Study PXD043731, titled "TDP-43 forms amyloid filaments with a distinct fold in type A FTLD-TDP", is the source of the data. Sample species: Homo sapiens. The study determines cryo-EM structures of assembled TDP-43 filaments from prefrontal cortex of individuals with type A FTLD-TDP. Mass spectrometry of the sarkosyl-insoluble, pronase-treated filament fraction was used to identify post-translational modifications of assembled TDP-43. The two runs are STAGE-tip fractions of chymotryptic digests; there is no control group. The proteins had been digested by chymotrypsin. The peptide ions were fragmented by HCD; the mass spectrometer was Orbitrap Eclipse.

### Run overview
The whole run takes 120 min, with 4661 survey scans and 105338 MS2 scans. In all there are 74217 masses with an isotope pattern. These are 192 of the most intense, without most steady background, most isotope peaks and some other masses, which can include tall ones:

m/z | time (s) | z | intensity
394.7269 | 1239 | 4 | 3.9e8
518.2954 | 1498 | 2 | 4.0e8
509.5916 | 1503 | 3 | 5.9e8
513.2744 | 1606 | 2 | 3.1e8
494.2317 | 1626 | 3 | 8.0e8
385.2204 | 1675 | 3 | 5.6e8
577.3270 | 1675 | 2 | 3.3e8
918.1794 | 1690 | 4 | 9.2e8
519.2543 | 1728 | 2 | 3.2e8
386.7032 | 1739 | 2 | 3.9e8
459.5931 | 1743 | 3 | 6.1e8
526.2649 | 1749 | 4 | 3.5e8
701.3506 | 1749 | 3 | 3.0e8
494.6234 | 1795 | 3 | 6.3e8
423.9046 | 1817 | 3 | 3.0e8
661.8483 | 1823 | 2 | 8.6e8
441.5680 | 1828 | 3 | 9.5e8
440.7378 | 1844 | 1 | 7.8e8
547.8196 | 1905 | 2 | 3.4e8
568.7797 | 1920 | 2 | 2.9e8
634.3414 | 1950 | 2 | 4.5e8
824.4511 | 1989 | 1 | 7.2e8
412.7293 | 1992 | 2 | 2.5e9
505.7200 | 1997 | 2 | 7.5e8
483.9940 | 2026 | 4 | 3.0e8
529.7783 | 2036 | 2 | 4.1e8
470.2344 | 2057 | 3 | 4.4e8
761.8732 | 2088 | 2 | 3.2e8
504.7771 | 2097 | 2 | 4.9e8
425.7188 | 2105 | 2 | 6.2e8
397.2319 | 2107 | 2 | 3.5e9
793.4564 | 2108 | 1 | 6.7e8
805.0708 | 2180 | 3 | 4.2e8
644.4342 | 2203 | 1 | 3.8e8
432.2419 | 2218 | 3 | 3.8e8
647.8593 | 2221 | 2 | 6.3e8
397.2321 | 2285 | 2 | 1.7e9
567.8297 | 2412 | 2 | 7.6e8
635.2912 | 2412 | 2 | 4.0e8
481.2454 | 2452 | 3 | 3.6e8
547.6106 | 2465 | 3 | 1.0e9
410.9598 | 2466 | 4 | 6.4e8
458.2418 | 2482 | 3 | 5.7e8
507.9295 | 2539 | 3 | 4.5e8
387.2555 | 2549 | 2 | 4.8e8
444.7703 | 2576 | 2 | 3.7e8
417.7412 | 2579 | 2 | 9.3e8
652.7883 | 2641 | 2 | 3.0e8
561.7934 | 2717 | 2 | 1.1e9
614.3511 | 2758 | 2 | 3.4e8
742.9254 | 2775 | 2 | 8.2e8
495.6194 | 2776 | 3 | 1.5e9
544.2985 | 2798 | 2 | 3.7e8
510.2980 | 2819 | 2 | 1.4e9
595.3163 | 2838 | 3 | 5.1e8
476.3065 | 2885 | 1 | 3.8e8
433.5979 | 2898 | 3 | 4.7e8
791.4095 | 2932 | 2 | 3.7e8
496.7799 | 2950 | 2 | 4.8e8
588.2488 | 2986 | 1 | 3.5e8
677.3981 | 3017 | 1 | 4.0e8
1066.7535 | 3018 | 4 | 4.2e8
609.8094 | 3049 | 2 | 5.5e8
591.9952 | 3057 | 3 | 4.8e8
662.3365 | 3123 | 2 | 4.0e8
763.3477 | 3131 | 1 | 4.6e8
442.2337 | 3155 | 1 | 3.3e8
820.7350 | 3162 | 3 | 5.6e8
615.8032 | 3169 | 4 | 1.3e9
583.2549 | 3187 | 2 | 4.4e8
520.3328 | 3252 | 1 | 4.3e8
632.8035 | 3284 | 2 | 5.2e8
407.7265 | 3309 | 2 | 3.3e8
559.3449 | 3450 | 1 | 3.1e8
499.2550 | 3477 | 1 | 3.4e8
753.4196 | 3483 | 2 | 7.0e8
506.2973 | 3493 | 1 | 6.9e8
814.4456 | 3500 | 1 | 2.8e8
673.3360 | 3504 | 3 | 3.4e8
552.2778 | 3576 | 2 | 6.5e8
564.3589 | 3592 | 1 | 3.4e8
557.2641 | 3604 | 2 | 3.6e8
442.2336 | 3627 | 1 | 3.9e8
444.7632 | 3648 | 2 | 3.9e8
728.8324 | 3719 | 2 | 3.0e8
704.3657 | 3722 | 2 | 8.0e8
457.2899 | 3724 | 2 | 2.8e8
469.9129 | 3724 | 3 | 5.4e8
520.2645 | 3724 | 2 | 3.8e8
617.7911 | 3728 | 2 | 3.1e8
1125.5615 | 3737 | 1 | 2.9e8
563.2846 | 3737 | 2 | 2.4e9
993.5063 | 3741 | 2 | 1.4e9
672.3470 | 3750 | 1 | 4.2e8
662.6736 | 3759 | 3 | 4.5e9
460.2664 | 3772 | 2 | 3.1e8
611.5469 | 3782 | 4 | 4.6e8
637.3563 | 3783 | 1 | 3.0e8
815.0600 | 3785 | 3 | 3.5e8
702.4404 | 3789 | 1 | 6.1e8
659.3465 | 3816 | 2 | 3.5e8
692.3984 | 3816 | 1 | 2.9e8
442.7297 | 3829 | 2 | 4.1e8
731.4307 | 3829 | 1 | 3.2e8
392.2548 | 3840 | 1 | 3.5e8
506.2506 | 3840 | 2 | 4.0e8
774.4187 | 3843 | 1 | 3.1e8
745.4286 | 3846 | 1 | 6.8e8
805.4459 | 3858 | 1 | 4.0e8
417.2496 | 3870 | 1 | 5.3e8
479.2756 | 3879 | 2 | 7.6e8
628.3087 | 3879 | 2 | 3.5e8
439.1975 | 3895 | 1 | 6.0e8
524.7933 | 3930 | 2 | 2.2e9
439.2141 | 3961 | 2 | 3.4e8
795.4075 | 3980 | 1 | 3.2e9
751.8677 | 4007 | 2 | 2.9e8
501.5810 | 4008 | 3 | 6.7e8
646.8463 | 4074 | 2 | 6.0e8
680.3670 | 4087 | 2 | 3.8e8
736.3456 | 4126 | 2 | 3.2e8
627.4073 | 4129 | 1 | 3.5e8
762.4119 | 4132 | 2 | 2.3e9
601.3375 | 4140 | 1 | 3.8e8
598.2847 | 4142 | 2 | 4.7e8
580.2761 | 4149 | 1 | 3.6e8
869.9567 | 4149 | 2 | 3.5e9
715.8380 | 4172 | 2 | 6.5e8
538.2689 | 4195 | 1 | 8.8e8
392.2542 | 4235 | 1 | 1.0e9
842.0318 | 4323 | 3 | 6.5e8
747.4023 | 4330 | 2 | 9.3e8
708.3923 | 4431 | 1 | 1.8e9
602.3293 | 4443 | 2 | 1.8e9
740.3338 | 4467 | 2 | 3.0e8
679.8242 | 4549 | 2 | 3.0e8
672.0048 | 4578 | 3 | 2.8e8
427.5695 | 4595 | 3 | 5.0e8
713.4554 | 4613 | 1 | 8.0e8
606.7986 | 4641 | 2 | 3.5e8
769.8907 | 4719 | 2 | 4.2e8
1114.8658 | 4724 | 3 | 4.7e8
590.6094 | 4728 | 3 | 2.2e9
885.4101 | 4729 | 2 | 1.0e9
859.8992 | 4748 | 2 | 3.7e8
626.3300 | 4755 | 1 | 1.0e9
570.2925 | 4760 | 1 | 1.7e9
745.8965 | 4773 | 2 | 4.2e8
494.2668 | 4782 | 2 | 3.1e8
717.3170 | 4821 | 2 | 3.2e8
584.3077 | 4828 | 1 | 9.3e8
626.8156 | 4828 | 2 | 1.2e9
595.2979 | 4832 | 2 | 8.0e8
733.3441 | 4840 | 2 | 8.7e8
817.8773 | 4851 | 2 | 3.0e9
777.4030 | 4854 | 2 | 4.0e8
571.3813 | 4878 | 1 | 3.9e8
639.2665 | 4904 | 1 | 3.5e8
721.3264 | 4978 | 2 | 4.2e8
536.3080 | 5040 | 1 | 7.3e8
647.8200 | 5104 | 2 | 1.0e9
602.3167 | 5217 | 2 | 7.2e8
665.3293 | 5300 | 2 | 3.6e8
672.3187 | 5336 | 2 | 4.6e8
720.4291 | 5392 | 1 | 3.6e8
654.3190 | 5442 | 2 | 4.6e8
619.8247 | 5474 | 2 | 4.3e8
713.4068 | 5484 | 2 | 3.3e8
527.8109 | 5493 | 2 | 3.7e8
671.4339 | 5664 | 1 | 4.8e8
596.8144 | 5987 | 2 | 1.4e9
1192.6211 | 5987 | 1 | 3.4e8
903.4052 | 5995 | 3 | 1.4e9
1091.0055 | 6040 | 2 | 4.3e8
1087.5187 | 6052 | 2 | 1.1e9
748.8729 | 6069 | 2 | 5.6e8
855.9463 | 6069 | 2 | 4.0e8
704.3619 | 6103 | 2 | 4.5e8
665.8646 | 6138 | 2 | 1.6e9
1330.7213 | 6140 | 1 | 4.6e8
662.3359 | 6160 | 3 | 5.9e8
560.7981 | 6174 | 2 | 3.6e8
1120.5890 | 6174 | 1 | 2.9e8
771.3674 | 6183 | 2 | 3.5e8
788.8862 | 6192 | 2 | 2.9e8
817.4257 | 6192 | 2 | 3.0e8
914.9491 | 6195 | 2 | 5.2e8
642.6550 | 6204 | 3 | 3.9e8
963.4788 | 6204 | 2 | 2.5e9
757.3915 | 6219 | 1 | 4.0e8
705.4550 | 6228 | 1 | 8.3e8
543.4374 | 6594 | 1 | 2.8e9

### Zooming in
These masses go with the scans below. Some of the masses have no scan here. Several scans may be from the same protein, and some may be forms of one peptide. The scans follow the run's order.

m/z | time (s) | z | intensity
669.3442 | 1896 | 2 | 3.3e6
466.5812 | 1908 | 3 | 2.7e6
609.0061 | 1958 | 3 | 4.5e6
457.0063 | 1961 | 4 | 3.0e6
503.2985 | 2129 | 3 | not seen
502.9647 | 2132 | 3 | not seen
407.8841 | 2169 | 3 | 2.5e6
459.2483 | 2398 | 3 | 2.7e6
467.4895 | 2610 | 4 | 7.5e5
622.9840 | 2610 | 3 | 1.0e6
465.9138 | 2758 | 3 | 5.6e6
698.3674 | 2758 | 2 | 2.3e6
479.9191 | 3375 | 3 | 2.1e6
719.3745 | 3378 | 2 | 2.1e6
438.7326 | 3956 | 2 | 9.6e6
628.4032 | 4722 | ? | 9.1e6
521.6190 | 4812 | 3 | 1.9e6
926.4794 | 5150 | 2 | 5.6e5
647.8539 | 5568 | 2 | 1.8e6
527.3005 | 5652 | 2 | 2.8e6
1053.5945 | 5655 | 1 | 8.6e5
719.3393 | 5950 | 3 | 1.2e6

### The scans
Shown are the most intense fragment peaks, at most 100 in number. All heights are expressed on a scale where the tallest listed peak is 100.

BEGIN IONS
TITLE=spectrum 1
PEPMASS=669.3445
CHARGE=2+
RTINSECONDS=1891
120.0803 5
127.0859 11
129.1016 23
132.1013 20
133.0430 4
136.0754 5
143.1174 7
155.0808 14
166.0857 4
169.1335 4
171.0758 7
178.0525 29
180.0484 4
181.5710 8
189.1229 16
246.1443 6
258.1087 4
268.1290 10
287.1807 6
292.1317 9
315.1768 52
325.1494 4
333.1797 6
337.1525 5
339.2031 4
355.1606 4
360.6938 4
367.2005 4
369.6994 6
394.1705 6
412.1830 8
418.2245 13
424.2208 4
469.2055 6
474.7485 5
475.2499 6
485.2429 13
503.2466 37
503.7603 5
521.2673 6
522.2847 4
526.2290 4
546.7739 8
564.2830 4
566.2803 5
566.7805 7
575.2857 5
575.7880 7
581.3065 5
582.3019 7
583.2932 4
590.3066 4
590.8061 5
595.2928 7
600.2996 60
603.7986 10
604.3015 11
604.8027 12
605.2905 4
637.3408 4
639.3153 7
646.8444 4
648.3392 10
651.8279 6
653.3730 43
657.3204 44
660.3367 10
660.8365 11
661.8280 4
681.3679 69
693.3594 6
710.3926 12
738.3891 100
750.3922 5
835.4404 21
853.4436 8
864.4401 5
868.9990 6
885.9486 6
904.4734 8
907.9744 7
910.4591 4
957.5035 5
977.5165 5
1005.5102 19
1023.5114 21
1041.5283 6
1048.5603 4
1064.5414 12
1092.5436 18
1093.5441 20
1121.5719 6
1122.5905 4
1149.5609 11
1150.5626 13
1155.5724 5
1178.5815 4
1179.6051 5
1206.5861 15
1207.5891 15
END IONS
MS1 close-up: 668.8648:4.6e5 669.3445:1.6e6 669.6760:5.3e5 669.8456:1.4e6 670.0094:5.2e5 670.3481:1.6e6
Explained peaks: 132.1013 -> y1, 189.1229 -> y2, 246.1443 -> y3, 333.1797 -> y4, 503.2466 -> y6, 600.2996 -> y7, 657.3204 -> y8, 853.4436 -> y10, 910.4591 -> y11, 1023.5114 -> y12, 1179.6051 -> y13, 590.3066 -> y13²⁺, 315.1768 -> b3, 485.2429 -> b5, 582.3019 -> b6, 681.3679 -> b7, 738.3891 -> b8, 369.6994 -> b8²⁺, 835.4404 -> b9, 418.2245 -> b9²⁺, 474.7485 -> b10²⁺, 1005.5102 -> b11, 1092.5436 -> b12, 546.7739 -> b12²⁺, 1149.5609 -> b13, 575.2857 -> b13²⁺, 1206.5861 -> b14, 603.7986 -> b14²⁺, 639.3153 -> y8-H2O, 581.3065 -> y13-H2O²⁺, 564.2830 -> b6-H2O, 360.6938 -> b8-H2O²⁺, 566.2803 -> b13-H2O²⁺, 287.1807 -> a3, 653.3730 -> a7, 710.3926 -> a8, 977.5165 -> a11, 1064.5414 -> a12, 1121.5719 -> a13, 660.3367 -> precursor-H2O²⁺, 660.8365 -> precursor-NH3²⁺, 127.0859 -> int(GP-CO), 155.0808 -> int(GP), 171.0758 -> int(P(ox)G), 258.1087 -> int(P(ox)GS), 268.1290 -> int(P(ox)GP), 325.1494 -> int(GPP(ox)G), 355.1606 -> int(PP(ox)GS), 367.2005 -> int(P(ox)GPV), 412.1830 -> int(PP(ox)GSG), 424.2208 -> int(P(ox)GPVG), 469.2055 -> int(PP(ox)GSGG), 475.2499 -> b10²⁺ iso1, 566.7805 -> b13-H2O²⁺ iso1, 575.7880 -> b13²⁺ iso1, 590.8061 -> y13²⁺ iso1, 604.3015 -> b14²⁺ iso1, 604.8027 -> b14²⁺ iso2, 1093.5441 -> b12 iso1, 1150.5626 -> b13 iso1, 1207.5891 -> b14 iso1
Rank 1: TGRP(ox)GPVGPP(ox)GSGGL (good)

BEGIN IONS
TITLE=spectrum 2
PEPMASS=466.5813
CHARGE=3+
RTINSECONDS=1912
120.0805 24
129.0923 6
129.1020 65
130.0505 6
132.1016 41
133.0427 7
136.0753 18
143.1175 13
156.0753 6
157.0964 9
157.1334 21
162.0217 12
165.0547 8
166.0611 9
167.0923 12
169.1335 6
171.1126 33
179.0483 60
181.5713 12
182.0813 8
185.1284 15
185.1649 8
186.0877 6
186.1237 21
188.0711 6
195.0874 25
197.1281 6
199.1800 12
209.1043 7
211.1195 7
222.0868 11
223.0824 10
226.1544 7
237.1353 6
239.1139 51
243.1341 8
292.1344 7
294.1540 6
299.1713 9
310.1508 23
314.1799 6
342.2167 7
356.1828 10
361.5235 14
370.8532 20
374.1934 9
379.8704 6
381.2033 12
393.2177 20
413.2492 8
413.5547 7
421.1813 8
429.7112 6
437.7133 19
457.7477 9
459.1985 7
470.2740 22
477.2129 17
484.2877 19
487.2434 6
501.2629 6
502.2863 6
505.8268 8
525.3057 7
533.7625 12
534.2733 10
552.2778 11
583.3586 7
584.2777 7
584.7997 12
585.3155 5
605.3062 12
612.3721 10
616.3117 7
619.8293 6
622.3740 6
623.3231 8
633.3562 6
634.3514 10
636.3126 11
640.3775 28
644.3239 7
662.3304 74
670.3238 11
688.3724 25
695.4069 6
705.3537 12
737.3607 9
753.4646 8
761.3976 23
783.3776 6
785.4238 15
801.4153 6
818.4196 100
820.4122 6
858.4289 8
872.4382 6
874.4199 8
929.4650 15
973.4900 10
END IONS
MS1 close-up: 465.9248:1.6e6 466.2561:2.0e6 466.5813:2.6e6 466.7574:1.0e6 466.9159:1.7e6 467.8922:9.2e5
Explained peaks: 132.1016 -> y1, 239.1139 -> b2, 310.1508 -> b3, 552.2778 -> b5, 623.3231 -> b6, 737.3607 -> b7, 874.4199 -> b8, 437.7133 -> b8²⁺, 973.4900 -> b9, 487.2434 -> b9²⁺, 584.2777 -> b11²⁺, 534.2733 -> b5-H2O, 605.3062 -> b6-H2O, 211.1195 -> a2
Rank 1: THALEANHVHGVL (firm)

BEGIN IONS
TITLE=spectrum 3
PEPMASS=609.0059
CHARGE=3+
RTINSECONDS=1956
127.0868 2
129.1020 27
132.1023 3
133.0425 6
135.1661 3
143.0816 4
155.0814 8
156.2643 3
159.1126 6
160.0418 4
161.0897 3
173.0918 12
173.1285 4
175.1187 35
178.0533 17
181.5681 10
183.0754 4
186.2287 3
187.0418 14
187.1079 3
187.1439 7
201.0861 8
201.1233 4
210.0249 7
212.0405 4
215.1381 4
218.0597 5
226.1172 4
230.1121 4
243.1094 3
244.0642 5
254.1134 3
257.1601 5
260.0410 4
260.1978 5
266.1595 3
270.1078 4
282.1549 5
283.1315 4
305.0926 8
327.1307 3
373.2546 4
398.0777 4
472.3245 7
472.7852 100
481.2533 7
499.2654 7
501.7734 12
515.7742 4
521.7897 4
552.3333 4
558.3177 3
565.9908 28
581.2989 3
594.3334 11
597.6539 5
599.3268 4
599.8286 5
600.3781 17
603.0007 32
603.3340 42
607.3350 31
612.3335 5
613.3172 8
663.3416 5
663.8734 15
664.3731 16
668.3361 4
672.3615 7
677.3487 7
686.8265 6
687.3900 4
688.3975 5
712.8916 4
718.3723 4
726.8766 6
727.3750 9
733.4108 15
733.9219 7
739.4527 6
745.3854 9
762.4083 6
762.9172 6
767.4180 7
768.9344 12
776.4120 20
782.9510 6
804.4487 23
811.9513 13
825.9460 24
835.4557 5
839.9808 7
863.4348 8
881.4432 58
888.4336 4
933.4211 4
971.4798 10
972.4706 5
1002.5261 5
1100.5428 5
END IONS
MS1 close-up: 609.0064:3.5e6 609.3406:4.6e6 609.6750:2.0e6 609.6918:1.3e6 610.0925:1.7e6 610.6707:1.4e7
Explained peaks: 175.1187 -> y1, 373.2546 -> y3, 472.3245 -> y4, 600.3781 -> y5, 472.7852 -> y8²⁺, 607.3350 -> y11²⁺, 663.8734 -> y12²⁺, 565.9908 -> y16³⁺, 201.0861 -> b2, 499.2654 -> b5, 881.4432 -> b9, 613.3172 -> b12²⁺, 677.3487 -> b13²⁺, 726.8766 -> b14²⁺, 776.4120 -> b15²⁺, 825.9460 -> b16²⁺, 257.1601 -> y2-NH3, 739.4527 -> y6-NH3, 521.7897 -> y9-NH3²⁺, 733.4108 -> y13-NH3²⁺, 768.9344 -> y14-NH3²⁺, 804.4487 -> y15-NH3²⁺, 839.9808 -> y16-NH3²⁺, 183.0754 -> b2-H2O, 254.1134 -> b3-H2O, 481.2533 -> b5-H2O, 594.3334 -> b6-H2O, 863.4348 -> b9-H2O, 668.3361 -> b13-H2O²⁺, 718.3723 -> b14-NH3²⁺, 767.4180 -> b15-H2O²⁺, 173.0918 -> a2, 603.0007 -> precursor-H2O³⁺, 603.3340 -> precursor-NH3³⁺, 127.0868 -> int(PG-CO), 143.0816 -> int(AA), 155.0814 -> int(PG), 270.1078 -> int(PGD), 664.3731 -> y12²⁺ iso1, 727.3750 -> b14²⁺ iso1
Rank 1: EAAARLPGDSTRQVVVR (firm)

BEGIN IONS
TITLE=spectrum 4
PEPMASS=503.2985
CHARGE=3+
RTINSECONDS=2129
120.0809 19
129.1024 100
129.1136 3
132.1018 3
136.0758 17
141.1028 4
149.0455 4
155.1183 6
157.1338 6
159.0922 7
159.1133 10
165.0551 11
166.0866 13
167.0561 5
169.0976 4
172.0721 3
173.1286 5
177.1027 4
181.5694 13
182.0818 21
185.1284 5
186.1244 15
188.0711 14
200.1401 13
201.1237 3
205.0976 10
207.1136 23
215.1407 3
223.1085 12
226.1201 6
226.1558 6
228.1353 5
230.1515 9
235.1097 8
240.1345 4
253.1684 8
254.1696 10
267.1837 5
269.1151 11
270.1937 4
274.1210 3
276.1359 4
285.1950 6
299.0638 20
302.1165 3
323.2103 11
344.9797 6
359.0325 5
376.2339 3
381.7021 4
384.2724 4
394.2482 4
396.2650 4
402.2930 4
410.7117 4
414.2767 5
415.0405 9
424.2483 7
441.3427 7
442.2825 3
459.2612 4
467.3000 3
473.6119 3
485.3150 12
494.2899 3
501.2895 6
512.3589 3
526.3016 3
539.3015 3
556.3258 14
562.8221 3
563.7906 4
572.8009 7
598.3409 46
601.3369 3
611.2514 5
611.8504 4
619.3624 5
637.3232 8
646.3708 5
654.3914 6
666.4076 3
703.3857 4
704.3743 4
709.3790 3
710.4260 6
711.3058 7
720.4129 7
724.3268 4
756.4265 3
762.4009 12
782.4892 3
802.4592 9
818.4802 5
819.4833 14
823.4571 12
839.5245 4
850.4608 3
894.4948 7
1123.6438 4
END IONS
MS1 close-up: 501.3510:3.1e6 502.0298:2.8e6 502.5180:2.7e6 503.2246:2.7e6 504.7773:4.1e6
Explained peaks: 205.0976 -> y1, 276.1359 -> y2, 501.2895 -> y4, 598.3409 -> y5, 823.4571 -> y7, 894.4948 -> y8, 1123.6438 -> y10, 654.3914 -> y12²⁺, 200.1401 -> b2, 384.2724 -> b4, 485.3150 -> b5, 709.3790 -> y6-NH3, 253.1684 -> b3-H2O, 467.3000 -> b5-H2O, 159.0922 -> imm W
Rank 1: AKAITKAPQPPKAW at M+1 (firm)

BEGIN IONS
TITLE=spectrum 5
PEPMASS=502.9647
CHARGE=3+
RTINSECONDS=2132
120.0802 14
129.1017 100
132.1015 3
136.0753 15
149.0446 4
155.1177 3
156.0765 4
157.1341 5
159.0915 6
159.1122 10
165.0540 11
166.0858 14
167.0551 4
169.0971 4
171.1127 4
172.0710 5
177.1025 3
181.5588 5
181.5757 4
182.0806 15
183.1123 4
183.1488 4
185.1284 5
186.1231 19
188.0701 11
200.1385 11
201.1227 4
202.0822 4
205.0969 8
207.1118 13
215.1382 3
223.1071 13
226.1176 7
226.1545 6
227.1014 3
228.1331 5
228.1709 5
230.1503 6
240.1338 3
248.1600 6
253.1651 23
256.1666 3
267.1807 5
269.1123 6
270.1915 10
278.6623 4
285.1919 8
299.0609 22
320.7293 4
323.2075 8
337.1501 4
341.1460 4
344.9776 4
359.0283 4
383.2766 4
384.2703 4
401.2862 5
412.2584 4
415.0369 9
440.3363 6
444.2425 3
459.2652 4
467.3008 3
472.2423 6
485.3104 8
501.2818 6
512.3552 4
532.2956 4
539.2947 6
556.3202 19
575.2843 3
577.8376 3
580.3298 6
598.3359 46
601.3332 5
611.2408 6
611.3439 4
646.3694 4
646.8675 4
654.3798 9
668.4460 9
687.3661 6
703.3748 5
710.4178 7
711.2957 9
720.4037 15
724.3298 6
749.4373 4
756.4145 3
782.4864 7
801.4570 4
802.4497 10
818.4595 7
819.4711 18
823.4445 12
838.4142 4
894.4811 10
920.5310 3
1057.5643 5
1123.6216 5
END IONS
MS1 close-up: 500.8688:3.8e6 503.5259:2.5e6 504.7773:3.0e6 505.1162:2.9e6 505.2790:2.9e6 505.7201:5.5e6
Explained peaks: 205.0969 -> y1, 501.2818 -> y4, 598.3359 -> y5, 823.4445 -> y7, 894.4811 -> y8, 1123.6216 -> y10, 654.3798 -> y12²⁺, 200.1385 -> b2, 485.3104 -> b5, 183.1123 -> b2-NH3, 253.1651 -> b3-H2O, 467.3008 -> b5-H2O, 159.0915 -> imm W
Rank 1: AKAITKAPQPPKAW (firm)

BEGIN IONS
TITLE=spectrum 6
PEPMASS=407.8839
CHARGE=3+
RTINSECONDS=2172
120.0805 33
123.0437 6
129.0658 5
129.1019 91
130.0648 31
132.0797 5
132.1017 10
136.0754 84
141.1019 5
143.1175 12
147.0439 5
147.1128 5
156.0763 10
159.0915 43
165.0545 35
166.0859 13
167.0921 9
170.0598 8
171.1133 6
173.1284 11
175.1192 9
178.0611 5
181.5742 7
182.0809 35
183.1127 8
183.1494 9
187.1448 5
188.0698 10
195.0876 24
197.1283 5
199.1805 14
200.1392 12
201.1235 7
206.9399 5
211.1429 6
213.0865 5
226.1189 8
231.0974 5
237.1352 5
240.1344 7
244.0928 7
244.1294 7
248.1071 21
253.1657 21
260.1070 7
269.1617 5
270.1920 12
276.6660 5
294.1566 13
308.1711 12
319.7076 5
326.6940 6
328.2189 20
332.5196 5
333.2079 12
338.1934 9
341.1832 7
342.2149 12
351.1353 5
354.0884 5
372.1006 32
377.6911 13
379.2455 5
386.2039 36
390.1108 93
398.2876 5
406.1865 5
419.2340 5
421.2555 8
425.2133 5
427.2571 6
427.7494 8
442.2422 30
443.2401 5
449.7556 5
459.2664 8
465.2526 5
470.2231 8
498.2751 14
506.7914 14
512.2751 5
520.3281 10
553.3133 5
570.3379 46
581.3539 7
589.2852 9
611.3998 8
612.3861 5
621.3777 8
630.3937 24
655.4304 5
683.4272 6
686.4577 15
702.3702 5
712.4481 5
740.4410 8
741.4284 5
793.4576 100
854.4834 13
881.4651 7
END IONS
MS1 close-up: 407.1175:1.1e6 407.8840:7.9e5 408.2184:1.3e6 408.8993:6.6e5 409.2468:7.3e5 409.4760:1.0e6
Explained peaks: 182.0809 -> y1, 270.1920 -> b2, 398.2876 -> b3, 611.3998 -> b5, 740.4410 -> b6, 854.4834 -> b7, 427.7494 -> b7²⁺, 253.1657 -> b2-NH3, 419.2340 -> b7-NH3²⁺, 512.2751 -> b8-NH3²⁺, 712.4481 -> a6, 136.0754 -> imm Y, 159.0915 -> imm W
Rank 1: IRKVNENWY (good)

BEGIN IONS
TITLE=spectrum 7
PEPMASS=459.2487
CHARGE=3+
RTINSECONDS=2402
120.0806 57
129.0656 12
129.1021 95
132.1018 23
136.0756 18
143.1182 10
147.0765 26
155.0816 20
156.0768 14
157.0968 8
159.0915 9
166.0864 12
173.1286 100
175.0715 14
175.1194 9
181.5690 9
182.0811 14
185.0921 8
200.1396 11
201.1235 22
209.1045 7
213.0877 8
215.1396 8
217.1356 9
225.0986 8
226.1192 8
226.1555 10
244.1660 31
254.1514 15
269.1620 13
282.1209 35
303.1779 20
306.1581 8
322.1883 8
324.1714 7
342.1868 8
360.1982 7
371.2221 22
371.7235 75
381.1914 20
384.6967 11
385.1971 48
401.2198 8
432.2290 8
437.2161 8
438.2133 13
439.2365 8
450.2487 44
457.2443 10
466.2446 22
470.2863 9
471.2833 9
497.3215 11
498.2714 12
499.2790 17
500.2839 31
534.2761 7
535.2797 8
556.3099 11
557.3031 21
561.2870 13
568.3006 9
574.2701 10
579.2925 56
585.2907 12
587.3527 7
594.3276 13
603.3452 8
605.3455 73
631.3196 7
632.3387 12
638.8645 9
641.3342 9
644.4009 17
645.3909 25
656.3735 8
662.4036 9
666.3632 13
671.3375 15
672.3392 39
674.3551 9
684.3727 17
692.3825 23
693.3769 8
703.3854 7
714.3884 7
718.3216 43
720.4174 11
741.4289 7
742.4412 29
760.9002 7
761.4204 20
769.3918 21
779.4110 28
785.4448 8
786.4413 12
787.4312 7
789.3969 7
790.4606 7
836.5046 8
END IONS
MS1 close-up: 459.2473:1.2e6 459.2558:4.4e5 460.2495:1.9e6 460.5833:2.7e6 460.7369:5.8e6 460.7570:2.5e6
Explained peaks: 166.0864 -> y1, 322.1883 -> y2, 450.2487 -> y3, 579.2925 -> y4, 692.3825 -> y5, 779.4110 -> y6, 200.1396 -> b2, 500.2839 -> b6, 684.3727 -> b8, 561.2870 -> y4-H2O, 674.3551 -> y5-H2O, 666.3632 -> b8-H2O, 656.3735 -> a8, 120.0806 -> imm F
Rank 1: AKVSGGPSLEQRF (firm)

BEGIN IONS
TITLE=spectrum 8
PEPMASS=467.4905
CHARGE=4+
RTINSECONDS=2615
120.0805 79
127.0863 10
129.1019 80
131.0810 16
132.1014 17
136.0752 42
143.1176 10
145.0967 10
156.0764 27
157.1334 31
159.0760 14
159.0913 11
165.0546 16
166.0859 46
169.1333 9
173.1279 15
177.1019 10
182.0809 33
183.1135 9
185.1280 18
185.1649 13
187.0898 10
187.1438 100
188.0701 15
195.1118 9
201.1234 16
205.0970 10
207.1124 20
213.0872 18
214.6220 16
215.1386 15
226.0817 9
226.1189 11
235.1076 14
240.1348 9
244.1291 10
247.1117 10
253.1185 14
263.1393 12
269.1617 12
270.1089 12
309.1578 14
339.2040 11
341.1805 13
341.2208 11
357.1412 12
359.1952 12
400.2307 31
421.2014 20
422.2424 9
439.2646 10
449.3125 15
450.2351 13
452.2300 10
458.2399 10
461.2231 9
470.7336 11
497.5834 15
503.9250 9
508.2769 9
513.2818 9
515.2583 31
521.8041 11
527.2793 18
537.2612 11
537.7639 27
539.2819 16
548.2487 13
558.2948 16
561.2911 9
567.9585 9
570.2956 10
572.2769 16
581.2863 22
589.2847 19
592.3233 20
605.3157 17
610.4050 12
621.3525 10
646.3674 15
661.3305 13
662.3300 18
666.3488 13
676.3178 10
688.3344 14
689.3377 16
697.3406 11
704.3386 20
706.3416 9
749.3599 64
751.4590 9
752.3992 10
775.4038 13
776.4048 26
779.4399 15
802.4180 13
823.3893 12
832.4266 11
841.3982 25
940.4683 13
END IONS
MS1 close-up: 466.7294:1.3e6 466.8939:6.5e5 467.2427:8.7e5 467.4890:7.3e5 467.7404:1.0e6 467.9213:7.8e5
Explained peaks: 166.0859 -> y1, 253.1185 -> y2, 461.2231 -> y4, 704.3386 -> y6, 841.3982 -> y7, 421.2014 -> y7²⁺, 940.4683 -> y8, 470.7336 -> y8²⁺, 527.2793 -> y9²⁺, 605.3157 -> y11²⁺, 706.3416 -> y13²⁺, 215.1386 -> b2, 359.1952 -> b4, 567.9585 -> b17³⁺, 235.1076 -> y2-H2O, 823.3893 -> y7-H2O, 697.3406 -> y13-H2O²⁺, 341.1805 -> b4-H2O, 187.1438 -> a2, 226.1189 -> int(SGV-H2O), 244.1291 -> int(SGV), 270.1089 -> int(GPD), 357.1412 -> int(SGPD), 120.0805 -> imm F
Rank 1: TISGPDSGVIVHKDAHSF (firm)

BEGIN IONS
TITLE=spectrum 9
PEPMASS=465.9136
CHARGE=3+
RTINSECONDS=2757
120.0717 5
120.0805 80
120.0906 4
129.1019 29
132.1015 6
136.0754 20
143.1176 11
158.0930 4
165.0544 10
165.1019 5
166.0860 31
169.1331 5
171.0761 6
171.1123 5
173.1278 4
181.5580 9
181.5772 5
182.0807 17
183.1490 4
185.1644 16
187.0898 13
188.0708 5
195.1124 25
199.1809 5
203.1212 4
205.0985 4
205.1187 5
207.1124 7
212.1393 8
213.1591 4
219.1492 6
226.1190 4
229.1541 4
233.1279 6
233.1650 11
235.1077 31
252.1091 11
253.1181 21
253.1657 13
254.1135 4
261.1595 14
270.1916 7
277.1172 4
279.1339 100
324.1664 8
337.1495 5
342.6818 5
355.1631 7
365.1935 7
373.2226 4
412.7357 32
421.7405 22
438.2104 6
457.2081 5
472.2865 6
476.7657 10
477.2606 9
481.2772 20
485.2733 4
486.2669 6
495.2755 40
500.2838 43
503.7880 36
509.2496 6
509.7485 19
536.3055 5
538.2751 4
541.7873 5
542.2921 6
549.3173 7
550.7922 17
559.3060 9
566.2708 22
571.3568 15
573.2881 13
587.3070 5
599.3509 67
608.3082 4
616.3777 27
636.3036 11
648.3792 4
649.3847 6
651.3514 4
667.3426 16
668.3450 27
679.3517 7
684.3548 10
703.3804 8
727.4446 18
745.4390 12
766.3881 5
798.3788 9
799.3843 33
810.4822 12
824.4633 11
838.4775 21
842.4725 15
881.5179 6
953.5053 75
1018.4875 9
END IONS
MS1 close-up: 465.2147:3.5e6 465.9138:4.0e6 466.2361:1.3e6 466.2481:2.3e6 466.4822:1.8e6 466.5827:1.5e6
Explained peaks: 182.0807 -> y1, 279.1339 -> y2, 270.1916 -> b2, 500.2838 -> b4, 599.3509 -> b5, 727.4446 -> b6, 842.4725 -> b7, 421.7405 -> b7²⁺, 495.2755 -> b8²⁺, 559.3060 -> b9²⁺, 253.1657 -> b2-NH3, 824.4633 -> b7-H2O, 412.7357 -> b7-H2O²⁺, 486.2669 -> b8-H2O²⁺, 550.7922 -> b9-NH3²⁺, 472.2865 -> a4, 571.3568 -> a5, 120.0805 -> imm F, 136.0754 -> imm Y
Rank 1: IRTEVKDFQPY (firm)

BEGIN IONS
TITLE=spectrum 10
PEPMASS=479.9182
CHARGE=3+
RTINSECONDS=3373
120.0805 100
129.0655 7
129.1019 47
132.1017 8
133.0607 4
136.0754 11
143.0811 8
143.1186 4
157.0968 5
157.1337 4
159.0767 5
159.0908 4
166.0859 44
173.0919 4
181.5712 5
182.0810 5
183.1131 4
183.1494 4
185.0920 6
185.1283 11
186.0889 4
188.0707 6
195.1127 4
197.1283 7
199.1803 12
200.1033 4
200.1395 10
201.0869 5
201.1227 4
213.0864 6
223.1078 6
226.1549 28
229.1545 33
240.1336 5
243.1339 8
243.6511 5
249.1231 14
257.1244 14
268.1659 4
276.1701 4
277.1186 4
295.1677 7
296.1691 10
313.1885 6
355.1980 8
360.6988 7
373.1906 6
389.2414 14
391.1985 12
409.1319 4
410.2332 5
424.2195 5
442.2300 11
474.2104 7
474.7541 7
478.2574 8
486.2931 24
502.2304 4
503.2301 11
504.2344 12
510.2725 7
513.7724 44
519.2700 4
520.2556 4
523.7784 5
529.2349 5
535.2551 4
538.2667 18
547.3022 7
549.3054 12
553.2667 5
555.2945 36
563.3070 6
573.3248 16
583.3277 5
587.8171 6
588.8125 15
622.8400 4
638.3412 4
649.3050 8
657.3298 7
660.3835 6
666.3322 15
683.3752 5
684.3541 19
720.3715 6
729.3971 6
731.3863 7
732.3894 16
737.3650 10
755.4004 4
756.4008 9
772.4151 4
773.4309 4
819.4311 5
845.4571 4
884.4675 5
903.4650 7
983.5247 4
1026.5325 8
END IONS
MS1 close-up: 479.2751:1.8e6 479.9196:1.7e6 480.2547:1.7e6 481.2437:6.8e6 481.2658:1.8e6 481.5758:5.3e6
Explained peaks: 132.1017 -> y1, 389.2414 -> y3, 486.2931 -> y4, 243.6511 -> y4²⁺, 573.3248 -> y5, 772.4151 -> y7, 276.1701 -> b2, 391.1985 -> b3, 538.2667 -> b4, 666.3322 -> b5, 737.3650 -> b6, 243.1339 -> y2-H2O, 683.3752 -> y6-H2O, 684.3541 -> y6-NH3, 755.4004 -> y7-NH3, 442.2300 -> y8-NH3²⁺, 373.1906 -> b3-H2O, 520.2556 -> b4-H2O, 649.3050 -> b5-NH3, 510.2725 -> a4, 313.1885 -> int(SPK), 355.1980 -> int(PKE), 120.0805 -> imm F
Rank 1: KFDFQAQSPKEL (firm)

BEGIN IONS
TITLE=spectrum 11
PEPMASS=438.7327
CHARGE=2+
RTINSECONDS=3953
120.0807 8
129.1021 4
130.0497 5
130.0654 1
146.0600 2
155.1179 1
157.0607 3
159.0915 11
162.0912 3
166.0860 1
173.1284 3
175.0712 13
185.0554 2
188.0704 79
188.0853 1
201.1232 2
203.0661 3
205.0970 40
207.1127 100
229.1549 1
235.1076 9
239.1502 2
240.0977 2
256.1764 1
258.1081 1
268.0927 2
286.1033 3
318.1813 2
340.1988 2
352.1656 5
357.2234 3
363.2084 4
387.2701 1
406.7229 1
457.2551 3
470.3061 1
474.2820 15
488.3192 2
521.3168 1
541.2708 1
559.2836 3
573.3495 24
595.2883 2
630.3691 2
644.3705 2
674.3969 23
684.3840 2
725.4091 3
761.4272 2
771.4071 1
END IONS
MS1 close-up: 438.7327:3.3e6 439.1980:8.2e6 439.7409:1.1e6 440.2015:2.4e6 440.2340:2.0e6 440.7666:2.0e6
Explained peaks: 205.0970 -> y1, 318.1813 -> y2, 474.2820 -> y3, 573.3495 -> y4, 674.3969 -> y5, 761.4272 -> y6, 203.0661 -> b2, 559.2836 -> b5, 457.2551 -> y3-NH3, 185.0554 -> b2-H2O, 286.1033 -> b3-H2O, 541.2708 -> b5-H2O, 175.0712 -> a2, 357.2234 -> int(TVR), 470.3061 -> int(TVRL), 159.0915 -> imm W
Rank 1: DSTVRLW (firm)

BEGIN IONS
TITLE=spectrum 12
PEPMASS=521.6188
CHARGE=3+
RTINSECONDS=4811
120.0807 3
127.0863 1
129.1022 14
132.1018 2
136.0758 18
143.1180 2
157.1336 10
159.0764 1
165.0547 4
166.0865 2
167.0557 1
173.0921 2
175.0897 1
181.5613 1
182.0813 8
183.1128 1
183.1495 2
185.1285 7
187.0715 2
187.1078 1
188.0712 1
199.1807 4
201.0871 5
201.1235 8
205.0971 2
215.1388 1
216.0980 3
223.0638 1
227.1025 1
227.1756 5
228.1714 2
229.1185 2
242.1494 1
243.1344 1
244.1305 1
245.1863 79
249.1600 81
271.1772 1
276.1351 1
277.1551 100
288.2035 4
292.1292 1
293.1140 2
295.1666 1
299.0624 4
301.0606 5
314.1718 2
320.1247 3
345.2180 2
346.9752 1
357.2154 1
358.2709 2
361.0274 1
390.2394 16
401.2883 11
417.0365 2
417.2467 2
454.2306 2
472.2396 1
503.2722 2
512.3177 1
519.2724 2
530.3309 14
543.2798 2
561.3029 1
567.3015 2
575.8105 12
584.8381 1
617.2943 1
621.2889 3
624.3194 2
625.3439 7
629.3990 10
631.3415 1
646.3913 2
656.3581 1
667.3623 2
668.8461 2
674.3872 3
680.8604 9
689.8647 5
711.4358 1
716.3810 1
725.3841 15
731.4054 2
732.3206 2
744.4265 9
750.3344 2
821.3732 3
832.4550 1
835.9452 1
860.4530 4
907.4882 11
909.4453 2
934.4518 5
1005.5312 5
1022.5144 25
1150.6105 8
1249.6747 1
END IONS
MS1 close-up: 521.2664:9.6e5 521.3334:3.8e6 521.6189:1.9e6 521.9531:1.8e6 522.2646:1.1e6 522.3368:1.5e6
Explained peaks: 132.1018 -> y1, 288.2035 -> y2, 401.2883 -> y3, 530.3309 -> y4, 629.3990 -> y5, 744.4265 -> y6, 907.4882 -> y7, 1022.5144 -> y8, 1150.6105 -> y9, 575.8105 -> y9²⁺, 1249.6747 -> y10, 625.3439 -> y10²⁺, 689.8647 -> y11²⁺, 725.3841 -> y12²⁺, 185.1285 -> b2, 314.1718 -> b3, 656.3581 -> b6, 934.4518 -> b8, 716.3810 -> b12²⁺, 271.1772 -> y2-NH3, 512.3177 -> y4-H2O, 567.3015 -> y9-NH3²⁺, 680.8604 -> y11-H2O²⁺, 157.1336 -> a2, 357.2154 -> int(EVK), 472.2396 -> int(EVKD), 136.0758 -> imm Y
Rank 1: LAEVKDYDVEIRL (firm)

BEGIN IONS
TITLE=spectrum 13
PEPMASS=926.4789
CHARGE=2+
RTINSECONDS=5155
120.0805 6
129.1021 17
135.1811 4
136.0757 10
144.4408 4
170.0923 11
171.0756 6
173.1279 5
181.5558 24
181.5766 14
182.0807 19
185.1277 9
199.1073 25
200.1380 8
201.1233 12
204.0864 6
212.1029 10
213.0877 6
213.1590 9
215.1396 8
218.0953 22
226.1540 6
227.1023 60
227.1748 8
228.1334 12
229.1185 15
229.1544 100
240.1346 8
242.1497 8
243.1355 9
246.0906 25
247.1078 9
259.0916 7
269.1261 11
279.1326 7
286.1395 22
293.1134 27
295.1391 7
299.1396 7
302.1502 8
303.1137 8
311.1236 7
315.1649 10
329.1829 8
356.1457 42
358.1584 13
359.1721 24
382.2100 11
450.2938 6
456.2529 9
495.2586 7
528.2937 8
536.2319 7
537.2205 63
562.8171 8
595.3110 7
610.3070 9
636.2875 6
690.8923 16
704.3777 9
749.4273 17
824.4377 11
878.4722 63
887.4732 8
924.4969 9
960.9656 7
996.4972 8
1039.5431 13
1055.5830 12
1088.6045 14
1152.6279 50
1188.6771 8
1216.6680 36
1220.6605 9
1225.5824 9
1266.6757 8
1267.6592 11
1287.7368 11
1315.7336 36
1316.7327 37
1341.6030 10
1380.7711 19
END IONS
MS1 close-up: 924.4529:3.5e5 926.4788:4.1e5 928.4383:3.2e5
Explained peaks: 182.0807 -> y1, 311.1236 -> y2, 537.2205 -> y4, 636.2875 -> y5, 185.1277 -> b2, 749.4273 -> b7, 878.4722 -> b8, 1088.6045 -> b10, 1216.6680 -> b11, 1315.7336 -> b12, 293.1134 -> y2-H2O, 1188.6771 -> a11, 1287.7368 -> a12, 315.1649 -> int(QSV), 329.1829 -> int(LQS), 356.1457 -> int(PEE), 136.0757 -> imm Y, 1316.7327 -> b12 iso1
Rank 1: LALQSVHEPLQVPEEY (firm)

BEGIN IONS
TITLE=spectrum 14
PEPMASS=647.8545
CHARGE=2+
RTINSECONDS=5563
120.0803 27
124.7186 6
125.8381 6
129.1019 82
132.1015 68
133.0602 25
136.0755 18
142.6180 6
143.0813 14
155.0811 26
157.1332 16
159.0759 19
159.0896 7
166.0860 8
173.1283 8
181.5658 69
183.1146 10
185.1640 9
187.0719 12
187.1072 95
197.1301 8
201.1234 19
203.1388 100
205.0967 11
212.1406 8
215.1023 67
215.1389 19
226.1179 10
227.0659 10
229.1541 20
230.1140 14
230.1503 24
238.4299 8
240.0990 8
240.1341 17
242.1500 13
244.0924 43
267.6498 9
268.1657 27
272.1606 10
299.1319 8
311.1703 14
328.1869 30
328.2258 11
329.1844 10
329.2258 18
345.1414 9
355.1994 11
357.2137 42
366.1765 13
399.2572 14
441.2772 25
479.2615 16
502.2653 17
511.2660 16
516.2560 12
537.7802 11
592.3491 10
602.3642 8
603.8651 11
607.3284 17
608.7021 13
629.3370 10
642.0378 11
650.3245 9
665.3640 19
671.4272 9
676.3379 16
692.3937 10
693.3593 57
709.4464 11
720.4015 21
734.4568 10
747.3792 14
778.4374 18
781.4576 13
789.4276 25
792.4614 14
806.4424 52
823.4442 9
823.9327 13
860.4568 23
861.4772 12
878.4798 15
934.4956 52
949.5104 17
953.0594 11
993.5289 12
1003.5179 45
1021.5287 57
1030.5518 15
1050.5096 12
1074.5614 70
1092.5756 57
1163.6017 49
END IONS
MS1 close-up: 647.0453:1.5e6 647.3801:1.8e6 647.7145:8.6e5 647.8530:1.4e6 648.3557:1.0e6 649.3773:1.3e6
Explained peaks: 132.1015 -> y1, 203.1388 -> y2, 215.1023 -> b2, 328.1869 -> b3, 441.2772 -> b4, 693.3593 -> b6, 806.4424 -> b7, 934.4956 -> b8, 1021.5287 -> b9, 511.2660 -> b9²⁺, 1092.5756 -> b10, 1163.6017 -> b11, 949.5104 -> y9-H2O, 1003.5179 -> b9-H2O, 502.2653 -> b9-H2O²⁺, 1074.5614 -> b10-H2O, 537.7802 -> b10-H2O²⁺, 187.1072 -> a2, 665.3640 -> a6, 993.5289 -> a9, 143.0813 -> int(AA), 159.0759 -> int(SA), 230.1140 -> int(SAA), 242.1500 -> int(IQ), 311.1703 -> int(IQS-H2O), 329.1844 -> int(IQS), 366.1765 -> int(LDH), 479.2615 -> int(LLDH)
Rank 1: DVLLDHIQSAAL (firm)

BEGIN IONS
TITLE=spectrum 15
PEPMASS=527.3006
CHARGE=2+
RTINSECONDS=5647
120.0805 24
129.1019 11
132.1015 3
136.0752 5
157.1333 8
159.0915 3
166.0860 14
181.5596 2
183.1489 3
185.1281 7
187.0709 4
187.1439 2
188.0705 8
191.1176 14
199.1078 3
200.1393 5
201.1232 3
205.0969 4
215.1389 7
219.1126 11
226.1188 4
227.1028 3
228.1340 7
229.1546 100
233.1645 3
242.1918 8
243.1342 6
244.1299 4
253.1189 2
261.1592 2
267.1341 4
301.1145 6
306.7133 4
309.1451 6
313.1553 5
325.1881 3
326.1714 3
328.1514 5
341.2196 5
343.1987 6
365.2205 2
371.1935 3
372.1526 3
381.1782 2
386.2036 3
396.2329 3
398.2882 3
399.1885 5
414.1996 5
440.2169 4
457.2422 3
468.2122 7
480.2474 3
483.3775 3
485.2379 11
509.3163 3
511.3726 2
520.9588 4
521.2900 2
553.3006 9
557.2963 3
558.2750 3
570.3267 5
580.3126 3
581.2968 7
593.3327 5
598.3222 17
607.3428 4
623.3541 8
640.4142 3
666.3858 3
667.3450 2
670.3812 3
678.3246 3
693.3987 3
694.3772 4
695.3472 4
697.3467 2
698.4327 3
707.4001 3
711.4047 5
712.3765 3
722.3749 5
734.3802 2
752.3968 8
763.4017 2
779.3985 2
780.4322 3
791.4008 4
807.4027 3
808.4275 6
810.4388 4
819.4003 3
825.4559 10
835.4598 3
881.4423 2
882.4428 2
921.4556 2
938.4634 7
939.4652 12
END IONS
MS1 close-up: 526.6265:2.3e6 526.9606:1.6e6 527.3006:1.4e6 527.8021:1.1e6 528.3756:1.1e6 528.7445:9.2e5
Explained peaks: 132.1015 -> y1, 229.1546 -> y2, 343.1987 -> y3, 185.1281 -> b2, 371.1935 -> b4, 485.2379 -> b5, 598.3222 -> b6, 711.4047 -> b7, 825.4559 -> b8, 325.1881 -> y3-H2O, 326.1714 -> y3-NH3, 666.3858 -> y6-NH3, 468.2122 -> b5-NH3, 580.3126 -> b6-H2O, 581.2968 -> b6-NH3, 693.3987 -> b7-H2O, 694.3772 -> b7-NH3, 808.4275 -> b8-NH3, 157.1333 -> a2, 457.2422 -> a5, 570.3267 -> a6, 301.1145 -> int(GEN), 341.2196 -> int(NIL), 372.1526 -> int(AGEN), 414.1996 -> int(GENI)
Rank 1: LAGENILNPL (firm)

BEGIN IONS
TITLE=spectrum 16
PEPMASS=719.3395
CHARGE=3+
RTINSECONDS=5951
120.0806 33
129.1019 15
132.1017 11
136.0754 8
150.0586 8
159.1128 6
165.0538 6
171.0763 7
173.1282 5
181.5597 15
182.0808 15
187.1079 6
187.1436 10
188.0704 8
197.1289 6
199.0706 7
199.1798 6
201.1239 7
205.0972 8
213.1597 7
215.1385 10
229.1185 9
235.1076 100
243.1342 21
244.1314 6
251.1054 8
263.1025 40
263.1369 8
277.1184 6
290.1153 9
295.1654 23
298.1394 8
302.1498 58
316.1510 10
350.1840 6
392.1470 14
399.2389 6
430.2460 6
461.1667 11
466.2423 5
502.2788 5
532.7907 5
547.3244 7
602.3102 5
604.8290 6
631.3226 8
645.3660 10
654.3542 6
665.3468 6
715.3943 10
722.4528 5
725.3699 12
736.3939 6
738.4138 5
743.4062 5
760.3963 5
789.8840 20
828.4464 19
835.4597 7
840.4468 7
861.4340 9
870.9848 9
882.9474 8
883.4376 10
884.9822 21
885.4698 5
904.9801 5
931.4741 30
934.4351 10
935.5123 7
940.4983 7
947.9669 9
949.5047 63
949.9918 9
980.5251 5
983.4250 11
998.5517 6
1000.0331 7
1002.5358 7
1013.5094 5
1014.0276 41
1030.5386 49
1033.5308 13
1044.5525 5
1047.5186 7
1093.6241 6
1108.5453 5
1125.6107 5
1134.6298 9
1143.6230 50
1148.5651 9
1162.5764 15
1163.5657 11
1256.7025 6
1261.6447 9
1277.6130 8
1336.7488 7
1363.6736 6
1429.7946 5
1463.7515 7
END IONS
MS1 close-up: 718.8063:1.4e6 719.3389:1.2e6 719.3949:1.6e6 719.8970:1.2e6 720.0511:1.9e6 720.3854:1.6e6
Explained peaks: 205.0972 -> y1, 302.1498 -> y2, 430.2460 -> y3, 645.3660 -> y5, 760.3963 -> y6, 1033.5308 -> y9, 1162.5764 -> y10, 1261.6447 -> y11, 631.3226 -> y11²⁺, 725.3699 -> y13²⁺, 789.8840 -> y14²⁺, 882.9474 -> y16²⁺, 263.1025 -> b2, 392.1470 -> b3, 461.1667 -> b4-H2O, 235.1076 -> a2, 298.1394 -> int(ESV-H2O), 316.1510 -> int(ESV), 120.0806 -> imm F
Rank 1: DFESVESTVESSVDKSKPW (firm)

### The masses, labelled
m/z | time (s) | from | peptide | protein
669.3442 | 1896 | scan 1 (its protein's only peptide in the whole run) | TGRP(ox)GPVGPP(ox)GSGGL | COL5A1 (rests on one peptide)
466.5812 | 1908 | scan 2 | THALEANHVHGVL | SDR39U1
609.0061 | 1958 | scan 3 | EAAARLPGDSTRQVVVR | SDR39U1
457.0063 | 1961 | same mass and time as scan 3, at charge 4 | EAAARLPGDSTRQVVVR | SDR39U1
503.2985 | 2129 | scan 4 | AKAITKAPQPPKAW at M+1 | SDR39U1
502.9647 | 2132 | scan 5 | AKAITKAPQPPKAW | SDR39U1
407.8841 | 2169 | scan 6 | IRKVNENWY | SORBS3
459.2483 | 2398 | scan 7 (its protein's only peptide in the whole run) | AKVSGGPSLEQRF | EIF3L (rests on one peptide)
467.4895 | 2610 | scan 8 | TISGPDSGVIVHKDAHSF | WDR17
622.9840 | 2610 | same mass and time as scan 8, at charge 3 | TISGPDSGVIVHKDAHSF | WDR17
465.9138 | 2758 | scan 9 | IRTEVKDFQPY | PRXL2A
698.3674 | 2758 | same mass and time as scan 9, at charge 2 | IRTEVKDFQPY | PRXL2A
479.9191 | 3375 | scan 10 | KFDFQAQSPKEL | SORBS3
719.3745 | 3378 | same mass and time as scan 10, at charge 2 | KFDFQAQSPKEL | SORBS3
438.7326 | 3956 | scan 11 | DSTVRLW | WDR17 (or a close relative)
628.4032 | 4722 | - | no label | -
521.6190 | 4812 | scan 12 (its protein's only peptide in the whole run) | LAEVKDYDVEIRL | NUDT2 (rests on one peptide)
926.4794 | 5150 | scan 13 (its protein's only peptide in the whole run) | LALQSVHEPLQVPEEY | ARSB (rests on one peptide)
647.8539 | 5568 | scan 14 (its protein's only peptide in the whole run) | DVLLDHIQSAAL | MON2 (rests on one peptide)
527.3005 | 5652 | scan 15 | LAGENILNPL | SDR39U1
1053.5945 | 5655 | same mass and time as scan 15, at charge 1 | LAGENILNPL | SDR39U1
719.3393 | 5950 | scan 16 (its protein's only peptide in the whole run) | DFESVESTVESSVDKSKPW | FMNL2 (rests on one peptide)

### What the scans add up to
- Scans 2, 3, 4, 5 and 15: 4 peptides of Epimerase family protein SDR39U1 (SDR39U1, Q9NRG7). These scans cover residues 58-67, 90-103, 140-156 and 203-215 of its 293 residues.
- Scans 6 and 10: 2 peptides of Vinexin (SORBS3, O60504). These scans cover residues 388-399 and 484-492 of its 671 residues.
- Scans 8 and 11: 2 peptides of WD repeat-containing protein 17 (WDR17, Q8IZU2). These scans cover residues 155-172 and 674-680 of its 1322 residues. 1 of the peptides could also come from a close relative.